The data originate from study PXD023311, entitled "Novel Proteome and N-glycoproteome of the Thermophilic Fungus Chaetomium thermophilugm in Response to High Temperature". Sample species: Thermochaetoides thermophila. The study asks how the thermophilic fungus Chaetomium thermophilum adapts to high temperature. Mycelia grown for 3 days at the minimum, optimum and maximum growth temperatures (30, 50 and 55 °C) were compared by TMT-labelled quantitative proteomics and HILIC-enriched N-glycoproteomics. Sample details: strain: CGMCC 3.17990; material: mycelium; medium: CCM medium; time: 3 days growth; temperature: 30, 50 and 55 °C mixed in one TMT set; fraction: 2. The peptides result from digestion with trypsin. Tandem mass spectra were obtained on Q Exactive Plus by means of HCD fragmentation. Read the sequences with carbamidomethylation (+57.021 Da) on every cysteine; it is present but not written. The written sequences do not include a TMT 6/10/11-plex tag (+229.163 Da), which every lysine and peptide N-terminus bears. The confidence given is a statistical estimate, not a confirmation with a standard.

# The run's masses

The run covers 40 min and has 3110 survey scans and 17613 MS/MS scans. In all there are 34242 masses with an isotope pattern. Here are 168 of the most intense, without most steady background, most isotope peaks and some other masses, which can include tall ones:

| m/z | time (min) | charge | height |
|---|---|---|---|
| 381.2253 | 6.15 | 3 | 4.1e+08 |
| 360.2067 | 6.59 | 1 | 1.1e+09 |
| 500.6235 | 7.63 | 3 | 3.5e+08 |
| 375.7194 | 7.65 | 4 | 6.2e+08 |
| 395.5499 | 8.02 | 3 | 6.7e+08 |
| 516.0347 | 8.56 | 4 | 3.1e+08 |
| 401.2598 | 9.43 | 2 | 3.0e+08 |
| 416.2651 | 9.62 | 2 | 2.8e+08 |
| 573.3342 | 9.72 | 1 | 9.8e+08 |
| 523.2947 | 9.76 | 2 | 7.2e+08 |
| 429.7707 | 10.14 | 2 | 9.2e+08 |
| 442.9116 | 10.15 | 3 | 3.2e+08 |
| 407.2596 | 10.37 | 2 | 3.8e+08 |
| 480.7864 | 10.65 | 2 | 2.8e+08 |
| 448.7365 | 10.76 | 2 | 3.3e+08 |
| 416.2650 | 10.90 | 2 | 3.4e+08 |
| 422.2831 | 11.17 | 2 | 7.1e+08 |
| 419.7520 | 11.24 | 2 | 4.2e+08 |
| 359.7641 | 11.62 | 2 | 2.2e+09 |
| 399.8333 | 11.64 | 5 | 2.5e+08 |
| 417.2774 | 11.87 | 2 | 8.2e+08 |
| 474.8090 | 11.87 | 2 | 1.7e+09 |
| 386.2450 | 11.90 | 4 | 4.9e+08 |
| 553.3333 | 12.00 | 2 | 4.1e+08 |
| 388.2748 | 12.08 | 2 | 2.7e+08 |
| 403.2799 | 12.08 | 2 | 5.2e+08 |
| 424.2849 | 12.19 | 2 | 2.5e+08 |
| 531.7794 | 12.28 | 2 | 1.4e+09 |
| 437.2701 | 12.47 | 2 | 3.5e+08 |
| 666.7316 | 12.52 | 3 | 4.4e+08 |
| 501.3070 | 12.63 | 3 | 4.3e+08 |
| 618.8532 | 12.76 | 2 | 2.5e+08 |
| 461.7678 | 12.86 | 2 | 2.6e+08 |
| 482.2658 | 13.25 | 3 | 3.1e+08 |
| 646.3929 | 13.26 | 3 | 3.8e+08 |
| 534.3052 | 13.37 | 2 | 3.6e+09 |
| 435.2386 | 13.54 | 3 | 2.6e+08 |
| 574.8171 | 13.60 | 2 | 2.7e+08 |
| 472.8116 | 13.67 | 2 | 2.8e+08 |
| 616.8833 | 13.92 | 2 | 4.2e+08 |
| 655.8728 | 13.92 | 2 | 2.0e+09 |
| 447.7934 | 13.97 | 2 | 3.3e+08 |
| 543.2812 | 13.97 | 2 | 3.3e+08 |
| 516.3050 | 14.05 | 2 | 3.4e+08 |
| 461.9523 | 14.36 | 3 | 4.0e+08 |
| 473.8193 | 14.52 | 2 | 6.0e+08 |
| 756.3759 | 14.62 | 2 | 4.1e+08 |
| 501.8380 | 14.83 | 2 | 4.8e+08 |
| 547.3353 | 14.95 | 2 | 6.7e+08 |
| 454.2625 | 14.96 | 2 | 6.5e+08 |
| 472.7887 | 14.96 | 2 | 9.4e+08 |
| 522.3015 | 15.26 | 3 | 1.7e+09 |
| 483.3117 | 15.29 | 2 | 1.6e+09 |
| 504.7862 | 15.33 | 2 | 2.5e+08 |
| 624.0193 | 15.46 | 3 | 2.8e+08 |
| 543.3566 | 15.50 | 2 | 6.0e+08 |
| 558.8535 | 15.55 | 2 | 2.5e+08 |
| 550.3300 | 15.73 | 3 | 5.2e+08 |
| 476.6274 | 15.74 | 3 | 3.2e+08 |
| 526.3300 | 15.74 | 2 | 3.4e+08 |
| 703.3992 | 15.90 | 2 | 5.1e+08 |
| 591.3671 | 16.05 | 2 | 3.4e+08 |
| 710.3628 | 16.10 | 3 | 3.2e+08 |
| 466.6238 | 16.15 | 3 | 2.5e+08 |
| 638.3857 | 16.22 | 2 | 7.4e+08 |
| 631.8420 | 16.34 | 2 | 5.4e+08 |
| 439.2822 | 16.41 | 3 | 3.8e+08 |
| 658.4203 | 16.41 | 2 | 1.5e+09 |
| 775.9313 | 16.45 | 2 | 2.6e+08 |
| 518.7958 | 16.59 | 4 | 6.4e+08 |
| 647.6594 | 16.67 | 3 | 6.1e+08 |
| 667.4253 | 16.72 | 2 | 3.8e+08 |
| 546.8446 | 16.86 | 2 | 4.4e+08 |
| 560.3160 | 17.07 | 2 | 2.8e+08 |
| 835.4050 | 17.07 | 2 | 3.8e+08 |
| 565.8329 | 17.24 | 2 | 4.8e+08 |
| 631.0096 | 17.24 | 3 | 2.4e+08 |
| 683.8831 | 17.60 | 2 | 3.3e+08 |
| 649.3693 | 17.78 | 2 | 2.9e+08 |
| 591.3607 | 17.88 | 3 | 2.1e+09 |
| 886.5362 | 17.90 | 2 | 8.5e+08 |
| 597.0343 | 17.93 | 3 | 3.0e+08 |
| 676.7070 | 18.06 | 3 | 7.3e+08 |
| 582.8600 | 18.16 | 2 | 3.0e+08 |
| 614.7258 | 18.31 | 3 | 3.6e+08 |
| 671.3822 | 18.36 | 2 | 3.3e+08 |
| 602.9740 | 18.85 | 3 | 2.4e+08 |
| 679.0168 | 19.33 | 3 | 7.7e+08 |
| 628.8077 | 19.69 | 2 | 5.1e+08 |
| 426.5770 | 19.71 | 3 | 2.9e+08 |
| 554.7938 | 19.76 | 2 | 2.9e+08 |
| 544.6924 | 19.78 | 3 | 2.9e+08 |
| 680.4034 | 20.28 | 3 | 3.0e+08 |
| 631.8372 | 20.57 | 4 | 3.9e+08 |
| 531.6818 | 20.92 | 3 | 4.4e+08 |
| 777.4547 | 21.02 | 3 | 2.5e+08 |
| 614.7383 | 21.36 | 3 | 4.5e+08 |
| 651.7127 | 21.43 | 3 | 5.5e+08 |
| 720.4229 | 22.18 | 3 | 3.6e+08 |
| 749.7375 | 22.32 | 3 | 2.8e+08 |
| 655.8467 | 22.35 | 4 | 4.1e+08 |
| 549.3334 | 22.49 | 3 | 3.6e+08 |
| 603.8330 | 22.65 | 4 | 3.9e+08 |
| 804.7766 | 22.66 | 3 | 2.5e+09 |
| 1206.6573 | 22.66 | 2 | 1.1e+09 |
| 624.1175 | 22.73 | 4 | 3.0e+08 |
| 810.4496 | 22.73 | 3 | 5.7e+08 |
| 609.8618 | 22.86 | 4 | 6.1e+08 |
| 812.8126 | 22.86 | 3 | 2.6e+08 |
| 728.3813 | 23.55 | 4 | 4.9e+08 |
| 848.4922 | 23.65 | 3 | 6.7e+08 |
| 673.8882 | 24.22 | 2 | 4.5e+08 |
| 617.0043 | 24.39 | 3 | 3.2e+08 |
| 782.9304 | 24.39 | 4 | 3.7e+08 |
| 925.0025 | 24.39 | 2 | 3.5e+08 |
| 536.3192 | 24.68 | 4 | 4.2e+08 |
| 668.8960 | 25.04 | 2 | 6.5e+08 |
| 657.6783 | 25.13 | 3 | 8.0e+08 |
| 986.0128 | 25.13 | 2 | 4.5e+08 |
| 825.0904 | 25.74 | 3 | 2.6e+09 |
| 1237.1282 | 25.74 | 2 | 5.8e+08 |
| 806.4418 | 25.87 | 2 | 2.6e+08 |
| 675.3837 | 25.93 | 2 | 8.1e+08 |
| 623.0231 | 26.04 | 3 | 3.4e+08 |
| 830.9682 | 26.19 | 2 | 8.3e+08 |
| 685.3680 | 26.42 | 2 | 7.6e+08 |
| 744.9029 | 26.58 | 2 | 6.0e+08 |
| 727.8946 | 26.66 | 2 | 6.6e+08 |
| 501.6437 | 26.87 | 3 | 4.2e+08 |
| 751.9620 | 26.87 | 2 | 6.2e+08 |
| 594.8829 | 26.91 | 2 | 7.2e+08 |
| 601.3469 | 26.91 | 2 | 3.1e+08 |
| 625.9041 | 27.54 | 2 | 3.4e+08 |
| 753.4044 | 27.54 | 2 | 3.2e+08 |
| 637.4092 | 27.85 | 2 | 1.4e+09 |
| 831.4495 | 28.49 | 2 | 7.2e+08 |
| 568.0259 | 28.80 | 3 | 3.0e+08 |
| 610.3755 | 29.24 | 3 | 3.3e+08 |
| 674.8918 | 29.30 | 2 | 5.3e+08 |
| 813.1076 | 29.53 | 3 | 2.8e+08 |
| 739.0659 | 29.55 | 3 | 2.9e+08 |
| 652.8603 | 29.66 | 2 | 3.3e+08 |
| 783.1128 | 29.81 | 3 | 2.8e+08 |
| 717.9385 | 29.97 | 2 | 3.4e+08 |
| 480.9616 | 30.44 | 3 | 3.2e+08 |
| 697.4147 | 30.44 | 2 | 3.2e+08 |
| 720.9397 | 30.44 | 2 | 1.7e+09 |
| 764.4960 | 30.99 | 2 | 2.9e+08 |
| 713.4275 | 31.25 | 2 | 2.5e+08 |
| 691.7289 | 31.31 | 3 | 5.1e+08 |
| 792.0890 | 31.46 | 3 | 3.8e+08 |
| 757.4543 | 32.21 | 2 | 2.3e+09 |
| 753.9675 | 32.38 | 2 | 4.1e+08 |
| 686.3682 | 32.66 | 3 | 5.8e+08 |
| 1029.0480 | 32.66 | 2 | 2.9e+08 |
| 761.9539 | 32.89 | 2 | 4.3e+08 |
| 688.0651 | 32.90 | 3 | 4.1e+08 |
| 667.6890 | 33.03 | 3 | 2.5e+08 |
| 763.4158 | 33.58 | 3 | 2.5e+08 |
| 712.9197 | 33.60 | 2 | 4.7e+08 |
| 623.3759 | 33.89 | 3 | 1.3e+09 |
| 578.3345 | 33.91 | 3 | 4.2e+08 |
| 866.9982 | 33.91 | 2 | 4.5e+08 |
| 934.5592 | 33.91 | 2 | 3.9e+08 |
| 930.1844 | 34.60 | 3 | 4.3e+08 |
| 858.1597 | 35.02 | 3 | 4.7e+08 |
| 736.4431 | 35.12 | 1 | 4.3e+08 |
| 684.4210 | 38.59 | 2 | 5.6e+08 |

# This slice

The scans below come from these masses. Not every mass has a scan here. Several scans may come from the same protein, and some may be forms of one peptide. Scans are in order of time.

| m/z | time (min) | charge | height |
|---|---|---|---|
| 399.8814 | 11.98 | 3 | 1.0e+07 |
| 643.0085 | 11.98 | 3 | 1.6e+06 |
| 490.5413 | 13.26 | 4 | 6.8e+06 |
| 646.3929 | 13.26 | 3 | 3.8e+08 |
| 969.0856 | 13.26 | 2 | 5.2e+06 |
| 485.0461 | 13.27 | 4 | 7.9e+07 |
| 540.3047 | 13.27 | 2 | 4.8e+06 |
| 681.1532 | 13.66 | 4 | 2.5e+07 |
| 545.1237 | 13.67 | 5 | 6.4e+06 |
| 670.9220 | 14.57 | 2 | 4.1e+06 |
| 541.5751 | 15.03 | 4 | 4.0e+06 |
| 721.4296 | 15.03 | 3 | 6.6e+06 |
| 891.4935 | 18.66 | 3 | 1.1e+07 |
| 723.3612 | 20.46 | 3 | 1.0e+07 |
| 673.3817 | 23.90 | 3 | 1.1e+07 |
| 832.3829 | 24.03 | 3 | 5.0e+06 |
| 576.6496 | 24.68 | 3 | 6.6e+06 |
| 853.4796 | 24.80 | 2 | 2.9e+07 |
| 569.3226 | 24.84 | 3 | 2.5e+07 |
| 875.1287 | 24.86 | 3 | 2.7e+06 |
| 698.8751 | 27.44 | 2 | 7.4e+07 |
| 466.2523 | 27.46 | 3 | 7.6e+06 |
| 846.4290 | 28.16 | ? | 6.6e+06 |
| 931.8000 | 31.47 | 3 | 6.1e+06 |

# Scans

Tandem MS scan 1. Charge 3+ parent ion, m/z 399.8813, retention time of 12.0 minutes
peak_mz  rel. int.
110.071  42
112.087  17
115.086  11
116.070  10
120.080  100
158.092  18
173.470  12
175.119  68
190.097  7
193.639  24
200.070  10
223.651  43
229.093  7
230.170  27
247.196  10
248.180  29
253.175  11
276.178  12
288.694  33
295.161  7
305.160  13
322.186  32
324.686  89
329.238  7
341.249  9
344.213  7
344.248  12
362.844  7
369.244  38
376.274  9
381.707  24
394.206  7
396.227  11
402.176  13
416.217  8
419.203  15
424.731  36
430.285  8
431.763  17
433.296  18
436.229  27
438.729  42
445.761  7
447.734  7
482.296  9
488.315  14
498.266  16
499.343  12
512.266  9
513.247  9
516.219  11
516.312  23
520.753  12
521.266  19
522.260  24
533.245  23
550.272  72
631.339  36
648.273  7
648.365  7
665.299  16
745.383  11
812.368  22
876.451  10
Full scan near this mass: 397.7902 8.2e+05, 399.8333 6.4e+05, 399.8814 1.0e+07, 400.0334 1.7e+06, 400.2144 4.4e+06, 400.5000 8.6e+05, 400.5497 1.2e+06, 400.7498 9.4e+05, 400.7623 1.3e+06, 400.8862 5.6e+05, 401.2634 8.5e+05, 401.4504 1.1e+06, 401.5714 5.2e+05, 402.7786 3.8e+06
Sequences that fit:
1. RFDNNFR 99%
Source protein: non-specific serine/threonine protein kinase (CTHT_0034970, G0S6N1, Chaetomium thermophilum)
Ions assigned:
ion	m/z
R-NH3 immonium	112.09
F immonium	120.08
y1-NH3	158.09
y1	175.12
b1^2	193.64
NN internal	229.09
intact tag	230.17
y2-NH3	305.16
y2	322.19
b3^2	324.69
b4^2	381.71
prec-NH3^3	394.21
y3-NH3	419.20
y3	436.23
b5^2	438.73
b6^2	512.27
b2-NH3	516.31
y4-NH3	533.25
y4	550.27
b3-NH3	631.34
y5-NH3	648.27
b3	648.37
y5	665.30
b4-NH3	745.38
y6	812.37
b5	876.45

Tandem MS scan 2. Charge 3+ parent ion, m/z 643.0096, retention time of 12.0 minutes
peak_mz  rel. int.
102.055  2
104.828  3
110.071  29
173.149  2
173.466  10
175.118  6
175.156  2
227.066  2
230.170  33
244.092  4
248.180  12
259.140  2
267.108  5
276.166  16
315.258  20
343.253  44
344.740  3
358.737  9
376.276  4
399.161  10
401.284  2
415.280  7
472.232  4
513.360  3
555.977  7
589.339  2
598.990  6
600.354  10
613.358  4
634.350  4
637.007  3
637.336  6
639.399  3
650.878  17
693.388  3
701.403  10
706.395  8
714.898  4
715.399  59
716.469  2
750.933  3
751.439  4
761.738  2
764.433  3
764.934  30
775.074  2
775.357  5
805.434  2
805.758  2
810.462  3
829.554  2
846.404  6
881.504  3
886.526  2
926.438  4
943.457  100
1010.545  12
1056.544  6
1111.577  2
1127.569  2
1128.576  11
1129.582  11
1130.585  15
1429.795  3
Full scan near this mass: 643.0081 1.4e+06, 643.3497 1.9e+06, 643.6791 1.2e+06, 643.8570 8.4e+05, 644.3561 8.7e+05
Sequences that fit:
1. KELPSGETEVHEN 98%
Source protein: Alpha-mannosidase (CTHT_0067100, G0SGP6, Chaetomium thermophilum)
Ions assigned:
ion	m/z
E immonium	102.06
H immonium	110.07
intact tag	230.17
y2-H2O	244.09
b2^2	358.74
y3	399.16
b3^2	415.28
b7^2	600.35
prec-H2O^3	637.01
prec-NH3^3	637.34
b8^2	650.88
b9-H2O^2	706.40
b9^2	715.40
b2	716.47
b10^2	764.93
b3	829.55
b9	1429.80

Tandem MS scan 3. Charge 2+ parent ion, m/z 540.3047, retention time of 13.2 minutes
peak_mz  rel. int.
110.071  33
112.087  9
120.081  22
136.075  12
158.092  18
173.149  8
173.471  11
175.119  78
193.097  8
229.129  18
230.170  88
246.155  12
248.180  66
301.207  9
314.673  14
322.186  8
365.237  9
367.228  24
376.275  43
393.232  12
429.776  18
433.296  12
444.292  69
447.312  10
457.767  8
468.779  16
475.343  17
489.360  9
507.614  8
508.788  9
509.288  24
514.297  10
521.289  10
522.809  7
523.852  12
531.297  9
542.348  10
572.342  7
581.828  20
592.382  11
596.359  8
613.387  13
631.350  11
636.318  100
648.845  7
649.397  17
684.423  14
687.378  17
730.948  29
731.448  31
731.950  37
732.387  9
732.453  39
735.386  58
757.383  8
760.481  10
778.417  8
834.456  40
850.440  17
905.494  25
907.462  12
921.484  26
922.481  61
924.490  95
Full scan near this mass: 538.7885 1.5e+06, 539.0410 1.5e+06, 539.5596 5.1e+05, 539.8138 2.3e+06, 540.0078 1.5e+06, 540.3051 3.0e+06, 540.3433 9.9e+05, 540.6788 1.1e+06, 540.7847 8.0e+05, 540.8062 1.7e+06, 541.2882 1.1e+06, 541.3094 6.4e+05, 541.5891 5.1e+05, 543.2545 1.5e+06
Sequences that fit:
1. YQDVVAR 99%
Source protein: 60S ribosomal protein L16-like protein (CTHT_0068840, G0SH61, Chaetomium thermophilum)
Ions assigned:
ion	m/z
R-NH3 immonium	112.09
Y immonium	136.08
y1-NH3	158.09
y1	175.12
y2-NH3	229.13
intact tag	230.17
y2	246.16
a1	365.24
b1	393.23
y4	444.29
b2	521.29
prec-H2O^2	531.30
b3	636.32
y6	687.38
b4	735.39
b5	834.46
b6	905.49

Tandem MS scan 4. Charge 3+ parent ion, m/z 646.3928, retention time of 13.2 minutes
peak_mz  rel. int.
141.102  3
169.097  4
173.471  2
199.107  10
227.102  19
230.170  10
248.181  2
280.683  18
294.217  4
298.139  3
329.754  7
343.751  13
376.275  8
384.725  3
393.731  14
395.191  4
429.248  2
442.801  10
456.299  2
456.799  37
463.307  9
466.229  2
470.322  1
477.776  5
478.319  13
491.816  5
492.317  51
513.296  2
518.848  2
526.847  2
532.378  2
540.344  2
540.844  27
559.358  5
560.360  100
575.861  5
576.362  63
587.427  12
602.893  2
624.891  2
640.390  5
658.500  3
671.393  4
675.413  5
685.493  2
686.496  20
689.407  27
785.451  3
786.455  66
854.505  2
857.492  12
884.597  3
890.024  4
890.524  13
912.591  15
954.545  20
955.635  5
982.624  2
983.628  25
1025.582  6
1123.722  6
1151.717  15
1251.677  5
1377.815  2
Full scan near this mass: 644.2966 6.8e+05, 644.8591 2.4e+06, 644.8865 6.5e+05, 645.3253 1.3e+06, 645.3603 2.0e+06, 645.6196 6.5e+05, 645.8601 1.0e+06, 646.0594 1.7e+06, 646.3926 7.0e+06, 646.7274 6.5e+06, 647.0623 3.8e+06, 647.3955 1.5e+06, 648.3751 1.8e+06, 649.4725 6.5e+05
Sequences that fit:
1. KVPEAPAPEPSK 99%
Source protein: dihydrolipoyllysine-residue succinyltransferase (CTHT_0048180, G0SAX9, Chaetomium thermophilum)
Ions assigned:
ion	m/z
AP-CO internal	141.10
AP internal	169.10
PE-CO internal	199.11
PE internal	227.10
intact tag	230.17
y3^2	280.68
b1^2	294.22
PEA internal	298.14
b2^2	343.75
y1	376.28
y5-H2O^2	384.73
y5^2	393.73
PEAP internal	395.19
y6^2	429.25
b4^2	456.80
y2	463.31
PEAPA internal	466.23
y7^2	477.78
b5^2	492.32
y8^2	513.30
b6^2	540.84
y3	560.36
b7^2	576.36
b1	587.43
b8^2	624.89
prec-H2O^3	640.39
a2	658.50
y4-H2O	671.39
b2	686.50
y4	689.41
y5	786.46
y6	857.49
a4	884.60
b4	912.59
y7	954.55
a5	955.64
b5	983.63
y8	1025.58
a7	1123.72
b7	1151.72
y10	1251.68
b9	1377.82

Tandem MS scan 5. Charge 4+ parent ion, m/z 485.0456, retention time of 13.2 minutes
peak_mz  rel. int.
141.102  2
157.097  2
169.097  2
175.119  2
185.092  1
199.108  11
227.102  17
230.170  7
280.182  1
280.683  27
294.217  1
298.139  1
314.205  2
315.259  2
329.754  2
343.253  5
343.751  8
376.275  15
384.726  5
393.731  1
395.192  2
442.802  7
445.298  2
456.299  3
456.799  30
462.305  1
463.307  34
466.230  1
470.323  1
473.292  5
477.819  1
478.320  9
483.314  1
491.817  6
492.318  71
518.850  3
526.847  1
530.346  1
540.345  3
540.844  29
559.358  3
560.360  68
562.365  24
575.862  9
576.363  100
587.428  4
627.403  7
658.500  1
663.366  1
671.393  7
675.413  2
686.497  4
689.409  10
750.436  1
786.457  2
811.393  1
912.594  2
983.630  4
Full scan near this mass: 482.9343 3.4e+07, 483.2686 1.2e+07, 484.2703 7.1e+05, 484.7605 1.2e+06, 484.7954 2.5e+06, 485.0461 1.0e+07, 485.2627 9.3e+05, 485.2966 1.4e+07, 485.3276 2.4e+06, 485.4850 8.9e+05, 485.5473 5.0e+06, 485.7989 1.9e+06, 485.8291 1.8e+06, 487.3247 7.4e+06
The same neutral mass as scan 4, in a different charge state and at about the same time. Shared peaks include that scan's b7^2, y1, y2, y3, y3^2, y4, y5 and y5^2.
Sequences that fit:
1. KVPEAPAPEPSK 99%
Source protein: dihydrolipoyllysine-residue succinyltransferase (CTHT_0048180, G0SAX9, Chaetomium thermophilum)
Ions assigned:
ion	m/z
AP-CO internal	141.10
PS-CO internal	157.10
AP internal	169.10
PS internal	185.09
PE-CO internal	199.11
PE internal	227.10
intact tag	230.17
y3^2	280.68
b1^2	294.22
PEA internal	298.14
b2^2	343.75
y1	376.28
y5-H2O^2	384.73
y5^2	393.73
PEAP internal	395.19
y2-H2O	445.30
b4^2	456.80
y2	463.31
PEAPA internal	466.23
b5-H2O^2	483.31
b5^2	492.32
b6^2	540.84
y3	560.36
b7^2	576.36
b1	587.43
a2	658.50
y4-H2O	671.39
b2	686.50
y4	689.41
y5	786.46
b4	912.59
b5	983.63

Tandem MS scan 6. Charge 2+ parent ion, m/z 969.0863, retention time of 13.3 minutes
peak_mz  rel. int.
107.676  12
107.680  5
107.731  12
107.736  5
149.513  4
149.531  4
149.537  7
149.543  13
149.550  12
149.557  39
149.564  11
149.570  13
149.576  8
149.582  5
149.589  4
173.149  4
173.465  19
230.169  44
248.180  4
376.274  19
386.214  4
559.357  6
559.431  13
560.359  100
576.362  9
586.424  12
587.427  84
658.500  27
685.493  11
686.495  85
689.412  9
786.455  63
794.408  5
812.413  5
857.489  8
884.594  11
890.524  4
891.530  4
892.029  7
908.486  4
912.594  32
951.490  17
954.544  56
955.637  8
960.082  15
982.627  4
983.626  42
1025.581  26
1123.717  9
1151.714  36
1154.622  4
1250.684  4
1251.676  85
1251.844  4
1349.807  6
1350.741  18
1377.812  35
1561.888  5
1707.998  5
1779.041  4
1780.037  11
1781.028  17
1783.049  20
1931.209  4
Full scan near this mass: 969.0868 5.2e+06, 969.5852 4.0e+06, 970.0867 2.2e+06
Same neutral mass as scan 4, at another charge and at about the same time. Recurring here: scan 4's b9, y1, y3, y5, y6, y7, y8 and y10.
Sequences that fit:
1. KVPEAPAPEPSK 99%
Source protein: dihydrolipoyllysine-residue succinyltransferase (CTHT_0048180, G0SAX9, Chaetomium thermophilum)
Ions assigned:
ion	m/z
intact tag	230.17
y1	376.27
a1	559.43
y3	560.36
b7^2	576.36
b1	587.43
a2	658.50
b2	686.50
y5	786.46
y6	857.49
a4	884.59
b4	912.59
y7	954.54
a5	955.64
prec-H2O^2	960.08
b5	983.63
y8	1025.58
a7	1123.72
b7	1151.71
y9	1154.62
y10	1251.68
a9	1349.81
y11	1350.74
b9	1377.81
b11	1561.89

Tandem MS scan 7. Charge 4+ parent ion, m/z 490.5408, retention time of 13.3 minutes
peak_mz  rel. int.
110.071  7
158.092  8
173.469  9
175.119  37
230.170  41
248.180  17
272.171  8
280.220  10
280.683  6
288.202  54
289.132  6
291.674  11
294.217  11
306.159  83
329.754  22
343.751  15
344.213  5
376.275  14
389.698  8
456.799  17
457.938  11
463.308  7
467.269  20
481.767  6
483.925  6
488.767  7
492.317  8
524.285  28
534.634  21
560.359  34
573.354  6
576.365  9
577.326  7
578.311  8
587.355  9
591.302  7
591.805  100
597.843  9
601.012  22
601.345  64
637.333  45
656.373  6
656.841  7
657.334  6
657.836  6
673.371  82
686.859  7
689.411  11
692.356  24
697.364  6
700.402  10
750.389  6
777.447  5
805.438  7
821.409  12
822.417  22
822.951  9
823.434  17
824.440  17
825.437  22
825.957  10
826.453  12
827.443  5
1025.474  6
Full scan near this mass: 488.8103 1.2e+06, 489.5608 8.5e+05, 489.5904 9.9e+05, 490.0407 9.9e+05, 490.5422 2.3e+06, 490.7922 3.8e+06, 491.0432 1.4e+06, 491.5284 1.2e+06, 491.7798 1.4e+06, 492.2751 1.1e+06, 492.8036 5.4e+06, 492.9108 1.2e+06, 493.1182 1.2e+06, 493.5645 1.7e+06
Relative to scan 6, the neutral mass is about 21.98 Da heavier. The peaks in common include scan 6's b7^2, y1 and y3.
Sequences that fit:
1. KVPEAPAPEPSK and a sodium ion in place of a proton (+21.982 Da), position not fixed by the fragments 90%
Source protein: dihydrolipoyllysine-residue succinyltransferase (CTHT_0048180, G0SAX9, Chaetomium thermophilum)
Ions assigned:
ion	m/z
intact tag	230.17
y3-NH3^2	272.17
y3^2	280.68
b1^2	294.22
b2^2	343.75
y1	376.28
b4^2	456.80
y2	463.31
y7^2	488.77
b5^2	492.32
y8^2	524.29
y3	560.36
b7^2	576.37
y10^2	637.33
b9^2	700.40

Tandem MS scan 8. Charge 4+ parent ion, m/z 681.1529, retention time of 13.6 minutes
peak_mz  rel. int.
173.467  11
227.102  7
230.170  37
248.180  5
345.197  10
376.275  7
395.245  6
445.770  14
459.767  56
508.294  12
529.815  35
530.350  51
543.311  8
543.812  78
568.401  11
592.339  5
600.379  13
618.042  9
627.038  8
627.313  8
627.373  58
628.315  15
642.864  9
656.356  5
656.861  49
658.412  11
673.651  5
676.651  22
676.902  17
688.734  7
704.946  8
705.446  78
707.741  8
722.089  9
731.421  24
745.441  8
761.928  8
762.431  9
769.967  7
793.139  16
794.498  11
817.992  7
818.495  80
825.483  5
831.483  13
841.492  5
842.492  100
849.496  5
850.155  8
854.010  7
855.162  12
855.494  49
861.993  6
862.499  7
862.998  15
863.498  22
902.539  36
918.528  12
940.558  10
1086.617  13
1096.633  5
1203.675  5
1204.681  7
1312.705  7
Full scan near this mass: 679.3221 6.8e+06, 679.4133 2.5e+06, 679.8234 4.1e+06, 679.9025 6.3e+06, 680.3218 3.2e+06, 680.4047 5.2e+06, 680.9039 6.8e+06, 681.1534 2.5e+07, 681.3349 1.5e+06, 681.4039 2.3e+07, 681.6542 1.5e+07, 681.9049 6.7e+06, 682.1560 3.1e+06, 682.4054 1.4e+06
Sequences that fit:
1. DSKEPAPEPLKPSGAPGK 99%
Source protein: Eukaryotic translation initiation factor 3 subunit A (TIF32, G0SHB1, Chaetomium thermophilum)
Ions assigned:
ion	m/z
EP internal	227.10
intact tag	230.17
b1	345.20
y1	376.28
b3^2	395.25
b4^2	459.77
b5^2	508.29
y3	530.35
b6^2	543.81
PLK internal	568.40
b7^2	592.34
y8^2	600.38
b11^3	627.37
b8^2	656.86
y5	658.41
prec-H2O^4	676.65
prec-NH3^4	676.90
b13^3	688.73
y10^2	705.45
b14^3	707.74
b15^3	731.42
y6	745.44
b10^2	761.93
b10^2+i	762.43
y11^2	769.97
y17^3	793.14
PEPLK internal	794.50
y12^2	818.50
y7	842.49
y13^2	854.01
y14^2	902.54
b4	918.53
b11^2	940.56
b6	1086.62
b15^2	1096.63
b8	1312.71

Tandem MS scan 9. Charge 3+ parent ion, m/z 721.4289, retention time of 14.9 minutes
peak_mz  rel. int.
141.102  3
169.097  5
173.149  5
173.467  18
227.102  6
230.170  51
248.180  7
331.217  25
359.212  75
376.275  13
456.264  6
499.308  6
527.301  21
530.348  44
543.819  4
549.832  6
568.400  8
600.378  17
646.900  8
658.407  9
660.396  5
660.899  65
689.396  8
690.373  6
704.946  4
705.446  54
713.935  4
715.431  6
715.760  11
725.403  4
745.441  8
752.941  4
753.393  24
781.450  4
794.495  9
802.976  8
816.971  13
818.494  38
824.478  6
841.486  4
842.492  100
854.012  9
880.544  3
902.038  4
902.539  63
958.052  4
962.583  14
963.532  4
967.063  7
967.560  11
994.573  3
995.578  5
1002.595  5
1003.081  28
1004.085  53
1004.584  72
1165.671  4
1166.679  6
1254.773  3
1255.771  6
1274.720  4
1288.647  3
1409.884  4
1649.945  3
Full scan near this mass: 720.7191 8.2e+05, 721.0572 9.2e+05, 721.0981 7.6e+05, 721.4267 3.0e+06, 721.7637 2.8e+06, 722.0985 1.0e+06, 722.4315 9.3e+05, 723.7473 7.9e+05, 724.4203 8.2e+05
Relative to scan 8, the neutral mass is about 559.32 Da lighter. The peaks in common include that scan's y5, y6, y7, y8^2, y10^2, y12^2, y13^2 and y14^2. Moved by the same mass, divided by the ion's charge: scan 8's b4 to 359.21 (b1 here), b6 to 527.30 (b3 here), b8 to 753.39 (b5 here), b11^2 to 660.90 (b8^2 here), b15^2 to 816.97 (b12^2 here).
Sequences that fit:
1. EPAPEPLKPSGAPGK 99%
Source protein: Eukaryotic translation initiation factor 3 subunit A (TIF32, G0SHB1, Chaetomium thermophilum)
Ions assigned:
ion	m/z
PA-CO internal	141.10
PA internal	169.10
PE internal	227.10
intact tag	230.17
a1	331.22
b1	359.21
y1	376.28
b2	456.26
a3	499.31
b3	527.30
y3	530.35
PLK internal	568.40
y8^2	600.38
y5	658.41
b8^2	660.90
y10^2	705.45
prec-H2O^3	715.43
prec-NH3^3	715.76
a5	725.40
y6	745.44
b10^2	752.94
b5	753.39
b11^2	781.45
PEPLK internal	794.50
b12^2	816.97
y12^2	818.49
y7-H2O	824.48
y7	842.49
y13^2	854.01
y14^2	902.54
b7	963.53
y10	1409.88

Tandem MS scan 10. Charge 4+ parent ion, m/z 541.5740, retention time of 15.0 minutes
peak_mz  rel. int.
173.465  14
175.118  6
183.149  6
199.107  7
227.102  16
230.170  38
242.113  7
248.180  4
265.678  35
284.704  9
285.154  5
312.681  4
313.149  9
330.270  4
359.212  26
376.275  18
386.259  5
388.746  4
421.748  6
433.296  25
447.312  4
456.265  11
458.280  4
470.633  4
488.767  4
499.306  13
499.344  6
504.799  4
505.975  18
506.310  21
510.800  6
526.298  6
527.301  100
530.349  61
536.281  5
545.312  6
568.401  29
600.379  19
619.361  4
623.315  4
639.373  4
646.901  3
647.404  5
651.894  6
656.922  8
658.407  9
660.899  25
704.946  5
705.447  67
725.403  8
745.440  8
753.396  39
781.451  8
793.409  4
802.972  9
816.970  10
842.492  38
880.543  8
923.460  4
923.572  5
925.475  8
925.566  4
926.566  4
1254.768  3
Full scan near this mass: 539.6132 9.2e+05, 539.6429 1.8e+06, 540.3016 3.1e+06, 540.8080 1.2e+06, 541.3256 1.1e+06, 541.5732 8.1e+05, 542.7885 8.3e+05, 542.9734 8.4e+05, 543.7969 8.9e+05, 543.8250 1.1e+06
Sequences that fit:
1. EPAPEPLKPSGAPGK isolated at M+1 99%
Source protein: Eukaryotic translation initiation factor 3 subunit A (TIF32, G0SHB1, Chaetomium thermophilum)
Ions assigned:
ion	m/z
PE-CO internal	199.11
PE internal	227.10
intact tag	230.17
PSG internal	242.11
y3^2	265.68
PSGA internal	313.15
b1	359.21
y1	376.28
y7^2	421.75
y2	433.30
b2	456.27
y10^3	470.63
a3	499.31
b3	527.30
y3	530.35
PLK internal	568.40
y8^2	600.38
b8-H2O^2	651.89
y9^2	656.92
y5	658.41
b8^2	660.90
y10^2	705.45
a5	725.40
y6	745.44
b5	753.40
b11^2	781.45
b12^2	816.97
y7	842.49

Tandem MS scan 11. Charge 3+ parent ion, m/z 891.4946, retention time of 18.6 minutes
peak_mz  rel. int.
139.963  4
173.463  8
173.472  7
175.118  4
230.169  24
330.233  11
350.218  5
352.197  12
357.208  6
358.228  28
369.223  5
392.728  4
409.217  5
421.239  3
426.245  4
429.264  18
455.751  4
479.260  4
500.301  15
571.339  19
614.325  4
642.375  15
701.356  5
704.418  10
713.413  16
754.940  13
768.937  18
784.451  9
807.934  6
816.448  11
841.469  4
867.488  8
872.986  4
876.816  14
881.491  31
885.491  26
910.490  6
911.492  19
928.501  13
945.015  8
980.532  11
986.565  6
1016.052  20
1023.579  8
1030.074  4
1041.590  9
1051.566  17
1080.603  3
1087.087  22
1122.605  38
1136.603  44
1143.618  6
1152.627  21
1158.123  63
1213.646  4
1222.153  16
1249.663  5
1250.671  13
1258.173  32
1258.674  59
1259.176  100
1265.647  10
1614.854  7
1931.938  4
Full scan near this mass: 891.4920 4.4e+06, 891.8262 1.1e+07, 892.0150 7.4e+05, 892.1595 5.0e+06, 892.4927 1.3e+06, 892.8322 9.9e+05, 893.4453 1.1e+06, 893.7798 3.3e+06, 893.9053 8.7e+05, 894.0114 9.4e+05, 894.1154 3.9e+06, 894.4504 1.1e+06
Sequences that fit:
1. QAAAAAAGSLPIREPQPISTSGPPR 99%
Source protein: Eukaryotic translation initiation factor 3 subunit A (TIF32, G0SHB1, Chaetomium thermophilum)
Ions assigned:
ion	m/z
y1	175.12
intact tag	230.17
a1	330.23
y3-NH3	352.20
b1	358.23
y3	369.22
y4-NH3	409.22
y4	426.25
b2	429.26
b3	500.30
b4	571.34
y6	614.33
b5	642.38
y7	701.36
b13^2	704.42
b6	713.41
b14^2	768.94
b7	784.45
y15-NH3^2	807.93
y15^2	816.45
b8	841.47
y16^2	872.99
b16^2	881.49
prec-H2O^3	885.49
b9-H2O	910.49
y9	911.49
b9	928.50
y18^2	945.02
y19^2	980.53
b18^2	986.57
y20^2	1016.05
b10-H2O	1023.58
b19^2	1030.07
b10	1041.59
y21^2	1051.57
b20^2	1080.60
y22^2	1087.09
y23^2	1122.61
y11	1136.60
b22-H2O^2	1143.62
b22^2	1152.63
y24^2	1158.12
y12	1265.65
y15-NH3	1614.85

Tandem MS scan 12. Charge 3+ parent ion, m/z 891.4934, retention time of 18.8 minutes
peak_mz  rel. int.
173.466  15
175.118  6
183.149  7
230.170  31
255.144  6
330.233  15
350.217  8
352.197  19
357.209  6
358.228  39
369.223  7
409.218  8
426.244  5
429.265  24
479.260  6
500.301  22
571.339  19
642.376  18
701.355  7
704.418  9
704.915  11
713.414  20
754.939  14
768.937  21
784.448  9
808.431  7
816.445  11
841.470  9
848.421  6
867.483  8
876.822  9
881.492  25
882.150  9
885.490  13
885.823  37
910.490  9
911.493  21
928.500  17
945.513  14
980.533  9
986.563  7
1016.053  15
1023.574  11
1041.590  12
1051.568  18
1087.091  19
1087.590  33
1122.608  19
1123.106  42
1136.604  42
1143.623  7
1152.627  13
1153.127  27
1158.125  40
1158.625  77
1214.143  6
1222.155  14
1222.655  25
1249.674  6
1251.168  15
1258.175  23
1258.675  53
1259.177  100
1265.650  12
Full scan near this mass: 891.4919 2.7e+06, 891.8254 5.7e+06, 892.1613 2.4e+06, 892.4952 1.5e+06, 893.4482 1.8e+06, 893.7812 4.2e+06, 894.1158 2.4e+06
The same precursor as scan 11 and at about the same time. Recurring here: that scan's y12, y15^2, y19^2, y20^2, y21^2, y22^2, y23^2 and y24^2.
Sequences that fit:
1. QAAAAAAGSLPIREPQPISTSGPPR 99%
Source protein: Eukaryotic translation initiation factor 3 subunit A (TIF32, G0SHB1, Chaetomium thermophilum)
Ions assigned:
ion	m/z
y1	175.12
intact tag	230.17
y2-NH3	255.14
a1	330.23
y3-NH3	352.20
b1	358.23
y3	369.22
y4-NH3	409.22
y4	426.24
b2	429.27
b3	500.30
b4	571.34
b5	642.38
y7	701.36
b13^2	704.42
b13^2+i	704.92
b6	713.41
b14^2	768.94
b7	784.45
y15^2	816.45
b8	841.47
b16^2	881.49
prec-H2O^3	885.49
prec-NH3^3	885.82
b9-H2O	910.49
y9	911.49
b9	928.50
y19^2	980.53
b18^2	986.56
y20^2	1016.05
b10-H2O	1023.57
b10	1041.59
y21^2	1051.57
y22^2	1087.09
y22^2+i	1087.59
y23^2	1122.61
y23^2+i	1123.11
y11	1136.60
b22-H2O^2	1143.62
b22^2	1152.63
b22^2+i	1153.13
y24^2	1158.13
y24^2+i	1158.63
b24^2	1249.67
y12	1265.65

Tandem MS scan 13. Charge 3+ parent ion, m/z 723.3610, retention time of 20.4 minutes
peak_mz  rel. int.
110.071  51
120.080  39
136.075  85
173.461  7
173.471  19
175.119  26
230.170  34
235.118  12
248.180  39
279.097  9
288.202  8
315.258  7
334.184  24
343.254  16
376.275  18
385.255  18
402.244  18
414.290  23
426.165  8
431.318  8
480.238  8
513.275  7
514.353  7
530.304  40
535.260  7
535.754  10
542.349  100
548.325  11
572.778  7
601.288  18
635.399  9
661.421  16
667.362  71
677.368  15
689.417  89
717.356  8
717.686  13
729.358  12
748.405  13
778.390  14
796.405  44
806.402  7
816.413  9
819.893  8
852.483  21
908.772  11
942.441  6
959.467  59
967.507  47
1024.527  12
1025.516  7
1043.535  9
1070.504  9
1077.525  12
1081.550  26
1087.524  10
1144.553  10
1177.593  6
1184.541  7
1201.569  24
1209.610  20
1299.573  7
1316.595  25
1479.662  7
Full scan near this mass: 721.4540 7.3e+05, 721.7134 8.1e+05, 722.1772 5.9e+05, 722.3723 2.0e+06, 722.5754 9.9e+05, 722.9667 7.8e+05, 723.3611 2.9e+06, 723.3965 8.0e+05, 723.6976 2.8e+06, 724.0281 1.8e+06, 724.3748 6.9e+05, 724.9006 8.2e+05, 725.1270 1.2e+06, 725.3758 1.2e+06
Sequences that fit:
1. IAQFYN(+0.98)GGQYEHQNLR 99%
Source protein: Alpha-mannosidase (CTHT_0067100, G0SGP6, Chaetomium thermophilum)
Ions assigned:
ion	m/z
H immonium	110.07
F immonium	120.08
Y immonium	136.08
y1	175.12
intact tag	230.17
YN(+0.98) internal	279.10
y2	288.20
a1	315.26
y5^2	334.18
b1	343.25
y3	402.24
b2	414.29
FYN(+0.98) internal	426.17
y7^2	480.24
y4-NH3	513.28
a3	514.35
y4	530.30
y8-H2O^2	535.26
y8-NH3^2	535.75
b3	542.35
y9^2	572.78
y10^2	601.29
a4	661.42
y5	667.36
b4	689.42
prec-H2O^3	717.36
prec-NH3^3	717.69
y6-H2O	778.39
y6	796.41
b12^2	819.89
b5	852.48
y7-NH3	942.44
y7	959.47
b6	967.51
b7	1024.53
y8-NH3	1070.50
b8	1081.55
y8	1087.52
y9	1144.55
y10-NH3	1184.54
y10	1201.57
b9	1209.61
y11-NH3	1299.57
y11	1316.60
y12	1479.66

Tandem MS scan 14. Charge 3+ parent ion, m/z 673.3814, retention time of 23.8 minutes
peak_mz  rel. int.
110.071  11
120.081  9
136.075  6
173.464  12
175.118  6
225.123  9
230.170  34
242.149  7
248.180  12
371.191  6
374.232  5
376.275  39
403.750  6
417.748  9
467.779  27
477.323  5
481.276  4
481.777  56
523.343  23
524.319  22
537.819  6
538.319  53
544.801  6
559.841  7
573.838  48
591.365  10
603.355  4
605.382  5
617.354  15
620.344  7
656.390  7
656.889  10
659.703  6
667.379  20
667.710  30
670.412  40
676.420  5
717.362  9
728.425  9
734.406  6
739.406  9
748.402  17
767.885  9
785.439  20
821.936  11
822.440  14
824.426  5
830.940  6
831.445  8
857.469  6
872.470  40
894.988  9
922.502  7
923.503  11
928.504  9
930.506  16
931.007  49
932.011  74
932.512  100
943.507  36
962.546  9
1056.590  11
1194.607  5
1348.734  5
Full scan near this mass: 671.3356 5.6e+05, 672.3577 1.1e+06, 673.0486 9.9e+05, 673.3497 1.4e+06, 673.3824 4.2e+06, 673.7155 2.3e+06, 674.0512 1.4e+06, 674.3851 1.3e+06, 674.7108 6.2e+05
Sequences that fit:
1. KCSQLASDFFK 99%
Source protein: non-specific serine/threonine protein kinase (CTHT_0034970, G0S6N1, Chaetomium thermophilum)
Ions assigned:
ion	m/z
F immonium	120.08
intact tag	230.17
QL internal	242.15
b2^2	374.23
y1	376.28
b3^2	417.75
b4^2	481.78
y2	523.34
b5^2	538.32
b6^2	573.84
b7^2	617.35
prec-H2O^3	667.38
prec-NH3^3	667.71
y3	670.41
b9^2	748.40
y4	785.44
b10^2	821.94
b10^2+i	822.44
y5	872.47
y6	943.51
b4	962.55
y7	1056.59
b8	1348.73

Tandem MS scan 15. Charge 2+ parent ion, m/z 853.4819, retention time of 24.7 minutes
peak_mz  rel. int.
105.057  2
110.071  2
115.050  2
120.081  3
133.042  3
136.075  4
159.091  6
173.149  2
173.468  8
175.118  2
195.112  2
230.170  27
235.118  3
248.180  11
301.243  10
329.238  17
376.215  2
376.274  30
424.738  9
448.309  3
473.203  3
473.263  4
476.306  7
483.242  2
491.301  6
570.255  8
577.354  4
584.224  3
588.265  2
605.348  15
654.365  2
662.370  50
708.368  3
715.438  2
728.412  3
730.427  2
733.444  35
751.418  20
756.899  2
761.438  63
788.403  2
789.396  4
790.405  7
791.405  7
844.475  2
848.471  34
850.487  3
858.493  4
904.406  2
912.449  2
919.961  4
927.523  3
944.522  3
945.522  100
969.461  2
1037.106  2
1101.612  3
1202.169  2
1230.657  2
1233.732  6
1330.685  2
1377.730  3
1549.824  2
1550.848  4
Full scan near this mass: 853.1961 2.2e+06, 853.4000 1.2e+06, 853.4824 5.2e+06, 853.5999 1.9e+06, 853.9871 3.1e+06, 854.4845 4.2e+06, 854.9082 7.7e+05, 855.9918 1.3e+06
Sequences that fit:
1. VFEGVPPPYDK 99%
Source protein: 60S ribosomal protein L16-like protein (CTHT_0068840, G0SH61, Chaetomium thermophilum)
Ions assigned:
ion	m/z
F immonium	120.08
Y immonium	136.08
PP internal	195.11
intact tag	230.17
a1	301.24
b1	329.24
y1	376.27
y5^2	424.74
a2	448.31
PPYD internal	473.20
y6^2	473.26
b2	476.31
y2	491.30
PPPYD internal	570.26
a3	577.35
b3	605.35
y3	654.37
b4	662.37
a5	733.44
y4	751.42
b5	761.44
prec-H2O^2	844.48
y5	848.47
b6	858.49
y6	945.52
y8	1101.61
y9	1230.66
b10	1330.69
y10	1377.73

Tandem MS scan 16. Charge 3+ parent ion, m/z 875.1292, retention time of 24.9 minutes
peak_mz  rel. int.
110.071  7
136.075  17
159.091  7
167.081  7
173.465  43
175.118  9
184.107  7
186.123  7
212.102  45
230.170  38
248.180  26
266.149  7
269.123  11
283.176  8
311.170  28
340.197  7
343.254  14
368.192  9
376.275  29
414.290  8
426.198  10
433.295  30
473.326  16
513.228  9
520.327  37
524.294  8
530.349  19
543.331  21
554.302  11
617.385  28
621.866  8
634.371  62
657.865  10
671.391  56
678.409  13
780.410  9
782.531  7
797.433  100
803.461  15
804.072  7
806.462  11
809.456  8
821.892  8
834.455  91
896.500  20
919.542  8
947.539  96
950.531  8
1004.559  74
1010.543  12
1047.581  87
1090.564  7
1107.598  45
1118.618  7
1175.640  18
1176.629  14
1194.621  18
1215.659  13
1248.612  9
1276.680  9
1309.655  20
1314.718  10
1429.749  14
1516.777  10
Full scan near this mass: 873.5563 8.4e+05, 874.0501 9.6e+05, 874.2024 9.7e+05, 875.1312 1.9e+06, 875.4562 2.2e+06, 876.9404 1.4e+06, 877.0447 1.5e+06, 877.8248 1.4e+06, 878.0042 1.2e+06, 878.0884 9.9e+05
Sequences that fit:
1. IAEQYLGPNVDSPNVYNSGK 99%
Source protein: Alpha-mannosidase (CTHT_0067100, G0SGP6, Chaetomium thermophilum)
Ions assigned:
ion	m/z
Y immonium	136.08
PN-CO internal	184.11
PN internal	212.10
intact tag	230.17
GPN internal	269.12
PNV internal	311.17
b1	343.25
GPNV internal	368.19
y1	376.28
b2	414.29
PNVD internal	426.20
y2	433.30
PNVDS internal	513.23
y3	520.33
b3	543.33
y8^2	554.30
y4	634.37
b4	671.39
y5-NH3	780.41
y5	797.43
a5	806.46
b5	834.46
y6	896.50
a6	919.54
b6	947.54
b7	1004.56
y7	1010.54
y8-NH3	1090.56
y8	1107.60
y9-H2O	1176.63
y9	1194.62
b9	1215.66
y10	1309.66
b10	1314.72
b11	1429.75
b12	1516.78

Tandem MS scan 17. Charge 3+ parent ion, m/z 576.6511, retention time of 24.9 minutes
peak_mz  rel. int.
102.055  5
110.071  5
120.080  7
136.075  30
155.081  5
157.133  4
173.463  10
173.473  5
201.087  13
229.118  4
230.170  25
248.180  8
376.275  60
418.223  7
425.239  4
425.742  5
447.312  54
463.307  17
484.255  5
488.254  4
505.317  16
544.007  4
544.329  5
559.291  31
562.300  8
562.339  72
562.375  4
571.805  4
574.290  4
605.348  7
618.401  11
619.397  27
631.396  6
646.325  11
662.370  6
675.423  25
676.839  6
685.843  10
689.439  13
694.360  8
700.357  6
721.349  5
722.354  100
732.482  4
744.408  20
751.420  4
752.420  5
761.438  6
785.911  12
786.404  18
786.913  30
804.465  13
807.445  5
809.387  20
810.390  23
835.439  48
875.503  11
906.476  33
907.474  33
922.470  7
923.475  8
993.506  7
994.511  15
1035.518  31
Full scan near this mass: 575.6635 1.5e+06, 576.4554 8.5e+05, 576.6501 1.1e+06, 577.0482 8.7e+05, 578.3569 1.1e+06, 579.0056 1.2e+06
Sequences that fit:
1. VFEGVPPPYDK and a sodium ion in place of a proton (+21.982 Da), position not fixed by the fragments 30%
2. FTSGFHFIDAK 25%
Source protein: 60S ribosomal protein L16-like protein (CTHT_0068840, G0SH61, Chaetomium thermophilum), if the peptide is right
Ions assigned (top candidate):
ion	m/z
E immonium	102.06
F immonium	120.08
Y immonium	136.08
intact tag	230.17
y1	376.28
y6^2	484.26
y8^2	562.30
b3	605.35
b4	662.37
y10^2	700.36
b5	761.44

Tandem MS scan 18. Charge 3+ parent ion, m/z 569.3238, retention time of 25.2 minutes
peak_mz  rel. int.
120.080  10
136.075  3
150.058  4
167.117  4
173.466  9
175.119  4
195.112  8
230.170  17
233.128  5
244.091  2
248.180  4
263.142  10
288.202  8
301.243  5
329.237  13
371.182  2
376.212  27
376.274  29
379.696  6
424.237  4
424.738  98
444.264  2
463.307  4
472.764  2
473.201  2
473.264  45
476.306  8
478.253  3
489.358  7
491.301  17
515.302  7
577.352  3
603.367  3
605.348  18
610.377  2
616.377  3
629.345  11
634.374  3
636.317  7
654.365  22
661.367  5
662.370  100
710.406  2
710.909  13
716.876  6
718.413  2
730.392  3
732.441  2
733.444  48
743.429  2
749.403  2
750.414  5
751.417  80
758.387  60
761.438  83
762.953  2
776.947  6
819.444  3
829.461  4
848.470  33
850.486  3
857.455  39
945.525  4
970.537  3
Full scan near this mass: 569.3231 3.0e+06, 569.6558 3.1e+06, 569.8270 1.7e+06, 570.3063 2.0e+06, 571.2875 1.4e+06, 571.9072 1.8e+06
The same neutral mass as scan 15, at another charge and at about the same time. The peaks in common include scan 15's y1, y2, y3, y4, y5, y5^2, y6 and y6^2.
Sequences that fit:
1. VFEGVPPPYDK 99%
Source protein: 60S ribosomal protein L16-like protein (CTHT_0068840, G0SH61, Chaetomium thermophilum)
Ions assigned:
ion	m/z
F immonium	120.08
Y immonium	136.08
PP-CO internal	167.12
PP internal	195.11
intact tag	230.17
a1	301.24
b1	329.24
y4^2	376.21
y1	376.27
y5^2	424.74
PPYD internal	473.20
y6^2	473.26
b2	476.31
y2	491.30
a3	577.35
b3	605.35
a4	634.37
y3	654.37
b4	662.37
a5	733.44
b5-H2O	743.43
y4	751.42
b5	761.44
y5	848.47
y6	945.53

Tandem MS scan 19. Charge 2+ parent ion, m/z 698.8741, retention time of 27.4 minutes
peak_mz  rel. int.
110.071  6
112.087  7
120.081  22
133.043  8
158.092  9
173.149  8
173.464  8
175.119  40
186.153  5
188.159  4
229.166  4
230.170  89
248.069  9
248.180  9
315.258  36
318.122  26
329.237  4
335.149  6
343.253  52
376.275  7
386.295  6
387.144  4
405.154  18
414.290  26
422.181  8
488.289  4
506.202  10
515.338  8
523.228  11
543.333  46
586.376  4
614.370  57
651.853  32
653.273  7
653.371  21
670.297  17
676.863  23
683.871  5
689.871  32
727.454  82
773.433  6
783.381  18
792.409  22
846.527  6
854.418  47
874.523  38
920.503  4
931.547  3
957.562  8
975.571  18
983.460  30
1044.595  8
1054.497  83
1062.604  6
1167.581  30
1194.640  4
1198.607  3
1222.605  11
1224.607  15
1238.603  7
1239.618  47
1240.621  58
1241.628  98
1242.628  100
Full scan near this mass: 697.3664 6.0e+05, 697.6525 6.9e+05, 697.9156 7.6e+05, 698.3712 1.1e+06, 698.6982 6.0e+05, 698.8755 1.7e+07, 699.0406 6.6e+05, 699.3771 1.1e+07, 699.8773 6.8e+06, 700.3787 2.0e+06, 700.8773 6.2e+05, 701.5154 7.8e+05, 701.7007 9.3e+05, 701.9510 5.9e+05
Sequences that fit:
1. LAEALFTSCR 99%
Source protein: Eukaryotic translation initiation factor 3 subunit A (TIF32, G0SHB1, Chaetomium thermophilum)
Ions assigned:
ion	m/z
R-NH3 immonium	112.09
F immonium	120.08
C(cam) immonium	133.04
y1-NH3	158.09
y1	175.12
intact tag	230.17
SC internal	248.07
a1	315.26
y2-NH3	318.12
y2	335.15
b1	343.25
a2	386.30
y3-NH3	405.15
b2	414.29
y3	422.18
y4-NH3	506.20
a3	515.34
y4	523.23
b3	543.33
a4	586.38
b4	614.37
y5-NH3	653.27
y5	670.30
prec-H2O^2	689.87
b5	727.45
y6	783.38
a6	846.53
y7	854.42
b6	874.52
b7-H2O	957.56
b7	975.57
y8	983.46
b8-H2O	1044.60
y9	1054.50
b8	1062.60

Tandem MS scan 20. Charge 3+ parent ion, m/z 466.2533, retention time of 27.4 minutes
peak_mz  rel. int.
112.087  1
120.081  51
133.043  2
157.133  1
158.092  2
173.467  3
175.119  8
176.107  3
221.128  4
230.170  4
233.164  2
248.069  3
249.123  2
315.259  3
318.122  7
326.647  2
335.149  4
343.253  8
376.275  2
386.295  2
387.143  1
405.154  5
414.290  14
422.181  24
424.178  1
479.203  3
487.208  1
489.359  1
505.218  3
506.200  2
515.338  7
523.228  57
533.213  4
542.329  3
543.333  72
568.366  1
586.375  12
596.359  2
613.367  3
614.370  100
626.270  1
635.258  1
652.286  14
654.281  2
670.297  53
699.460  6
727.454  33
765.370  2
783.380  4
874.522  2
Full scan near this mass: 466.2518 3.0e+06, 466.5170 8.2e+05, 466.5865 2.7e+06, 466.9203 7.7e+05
Same neutral mass as scan 19, at another charge and at about the same time. Shared peaks include scan 19's b5, b6, y1, y2, y3, y4, y5 and y6.
Sequences that fit:
1. LAEALFTSCR 99%
Source protein: Eukaryotic translation initiation factor 3 subunit A (TIF32, G0SHB1, Chaetomium thermophilum)
Ions assigned:
ion	m/z
R-NH3 immonium	112.09
F immonium	120.08
C(cam) immonium	133.04
y1-NH3	158.09
y1	175.12
FT-CO internal	221.13
intact tag	230.17
SC internal	248.07
FT internal	249.12
a1	315.26
y2-NH3	318.12
y5-H2O^2	326.65
y2	335.15
b1	343.25
a2	386.30
y3-NH3	405.15
b2	414.29
y3	422.18
y4-H2O	505.22
y4-NH3	506.20
a3	515.34
y4	523.23
b3	543.33
a4	586.38
b4-H2O	596.36
b4	614.37
y5-H2O	652.29
y5	670.30
a5	699.46
b5	727.45
y6-H2O	765.37
y6	783.38
b6	874.52

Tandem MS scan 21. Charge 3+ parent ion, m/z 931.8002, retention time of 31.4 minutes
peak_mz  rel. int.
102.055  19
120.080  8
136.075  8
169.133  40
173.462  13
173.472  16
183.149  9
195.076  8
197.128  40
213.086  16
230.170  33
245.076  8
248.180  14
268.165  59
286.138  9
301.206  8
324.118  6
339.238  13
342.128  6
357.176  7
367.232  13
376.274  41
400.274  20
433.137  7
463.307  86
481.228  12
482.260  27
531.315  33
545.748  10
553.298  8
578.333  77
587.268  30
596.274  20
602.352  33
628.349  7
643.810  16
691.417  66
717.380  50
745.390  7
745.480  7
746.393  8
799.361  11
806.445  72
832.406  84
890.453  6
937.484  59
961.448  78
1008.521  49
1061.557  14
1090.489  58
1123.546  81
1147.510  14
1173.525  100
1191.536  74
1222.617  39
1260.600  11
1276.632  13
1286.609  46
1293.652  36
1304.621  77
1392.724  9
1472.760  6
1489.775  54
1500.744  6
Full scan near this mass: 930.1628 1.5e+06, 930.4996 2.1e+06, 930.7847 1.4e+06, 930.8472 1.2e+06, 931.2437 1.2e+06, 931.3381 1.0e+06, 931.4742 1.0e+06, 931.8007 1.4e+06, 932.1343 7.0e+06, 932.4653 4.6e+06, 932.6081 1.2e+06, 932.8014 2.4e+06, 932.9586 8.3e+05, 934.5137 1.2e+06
Sequences that fit:
1. AVMADDEETLPVAVDAMDIDSK 99%
Source protein: Nucleolar protein 56 (CTHT_0018510, G0S2U4, Chaetomium thermophilum)
Ions assigned:
ion	m/z
E immonium	102.06
PV-CO internal	169.13
PV internal	197.13
intact tag	230.17
DE internal	245.08
PVA internal	268.17
AVD internal	286.14
b1	301.21
AVDA internal	357.18
PVAV internal	367.23
y1	376.27
b2	400.27
MADD internal	433.14
y2	463.31
PVAVD internal	482.26
b3	531.32
PVAVDA internal	553.30
y3	578.33
b4	602.35
y4	691.42
b5	717.38
y12^2	745.39
y5	806.45
b6	832.41
y6	937.48
b7	961.45
y7	1008.52
b8	1090.49
y8	1123.55
b9-H2O	1173.53
b9	1191.54
y9	1222.62
y10-NH3	1276.63
b10-H2O	1286.61
y10	1293.65
b10	1304.62
y11	1392.72
y12-NH3	1472.76
y12	1489.78
b12	1500.74

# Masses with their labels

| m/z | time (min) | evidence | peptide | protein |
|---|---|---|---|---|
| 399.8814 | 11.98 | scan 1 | RFDNNFR | non-specific serine/threonine protein kinase (G0S6N1) |
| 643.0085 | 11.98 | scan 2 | KELPSGETEVHEN | Alpha-mannosidase (G0SGP6) |
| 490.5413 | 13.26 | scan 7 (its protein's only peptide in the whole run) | KVPEAPAPEPSK plus a sodium ion in place of a proton (+21.982 Da), site not determined | dihydrolipoyllysine-residue succinyltransferase (G0SAX9) (rests on one peptide) |
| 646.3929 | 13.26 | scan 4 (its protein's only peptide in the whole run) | KVPEAPAPEPSK | dihydrolipoyllysine-residue succinyltransferase (G0SAX9) (rests on one peptide) |
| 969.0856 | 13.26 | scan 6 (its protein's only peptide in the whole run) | KVPEAPAPEPSK | dihydrolipoyllysine-residue succinyltransferase (G0SAX9) (rests on one peptide) |
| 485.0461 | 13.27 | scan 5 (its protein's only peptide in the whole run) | KVPEAPAPEPSK | dihydrolipoyllysine-residue succinyltransferase (G0SAX9) (rests on one peptide) |
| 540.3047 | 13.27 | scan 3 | YQDVVAR | 60S ribosomal protein L16-like protein (G0SH61) |
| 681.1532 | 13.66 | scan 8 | DSKEPAPEPLKPSGAPGK | TIF32 |
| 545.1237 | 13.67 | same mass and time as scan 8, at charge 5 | DSKEPAPEPLKPSGAPGK | TIF32 |
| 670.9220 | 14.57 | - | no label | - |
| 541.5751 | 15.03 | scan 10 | EPAPEPLKPSGAPGK isolated at M+1 | TIF32 |
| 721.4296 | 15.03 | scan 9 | EPAPEPLKPSGAPGK | TIF32 |
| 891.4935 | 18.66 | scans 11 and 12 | QAAAAAAGSLPIREPQPISTSGPPR | TIF32 |
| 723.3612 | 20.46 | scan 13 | IAQFYN(+0.98)GGQYEHQNLR | Alpha-mannosidase (G0SGP6) |
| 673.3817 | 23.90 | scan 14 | KCSQLASDFFK | non-specific serine/threonine protein kinase (G0S6N1) |
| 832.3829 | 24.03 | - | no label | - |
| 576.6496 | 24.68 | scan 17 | VFEGVPPPYDK with a sodium ion in place of a proton (+21.982 Da); the site is not settled (only a guess) | 60S ribosomal protein L16-like protein (G0SH61), if the peptide is right |
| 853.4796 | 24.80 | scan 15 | VFEGVPPPYDK | 60S ribosomal protein L16-like protein (G0SH61) |
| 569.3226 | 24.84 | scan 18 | VFEGVPPPYDK | 60S ribosomal protein L16-like protein (G0SH61) |
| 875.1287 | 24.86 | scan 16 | IAEQYLGPNVDSPNVYNSGK | Alpha-mannosidase (G0SGP6) |
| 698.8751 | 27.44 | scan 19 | LAEALFTSCR | TIF32 |
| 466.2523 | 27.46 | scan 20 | LAEALFTSCR | TIF32 |
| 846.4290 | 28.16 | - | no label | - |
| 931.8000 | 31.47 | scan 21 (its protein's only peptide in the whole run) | AVMADDEETLPVAVDAMDIDSK | Nucleolar protein 56 (G0S2U4) (rests on one peptide) |

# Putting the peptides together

- Scans 1 and 14: 2 peptides of non-specific serine/threonine protein kinase (CTHT_0034970, G0S6N1, Chaetomium thermophilum). These scans cover residues 184-194 and 625-631 of its 631 residues.
- Scans 2, 13 and 16: 3 peptides of Alpha-mannosidase (CTHT_0067100, G0SGP6, Chaetomium thermophilum). These scans cover residues 36-51, 262-281 and 780-792 of its 1079 residues.
- Scans 3, 15 and 18: 2 peptides of 60S ribosomal protein L16-like protein (CTHT_0068840, G0SH61, Chaetomium thermophilum). These scans cover residues 106-116 and 151-157 of its 204 residues. Scan 17 may belong here too.
- Scans 8, 9, 10, 11, 12, 19 and 20: 4 peptides of Eukaryotic translation initiation factor 3 subunit A (TIF32, G0SHB1, Chaetomium thermophilum). These scans cover residues 559-568, 900-924 and 1057-1074 of its 1086 residues.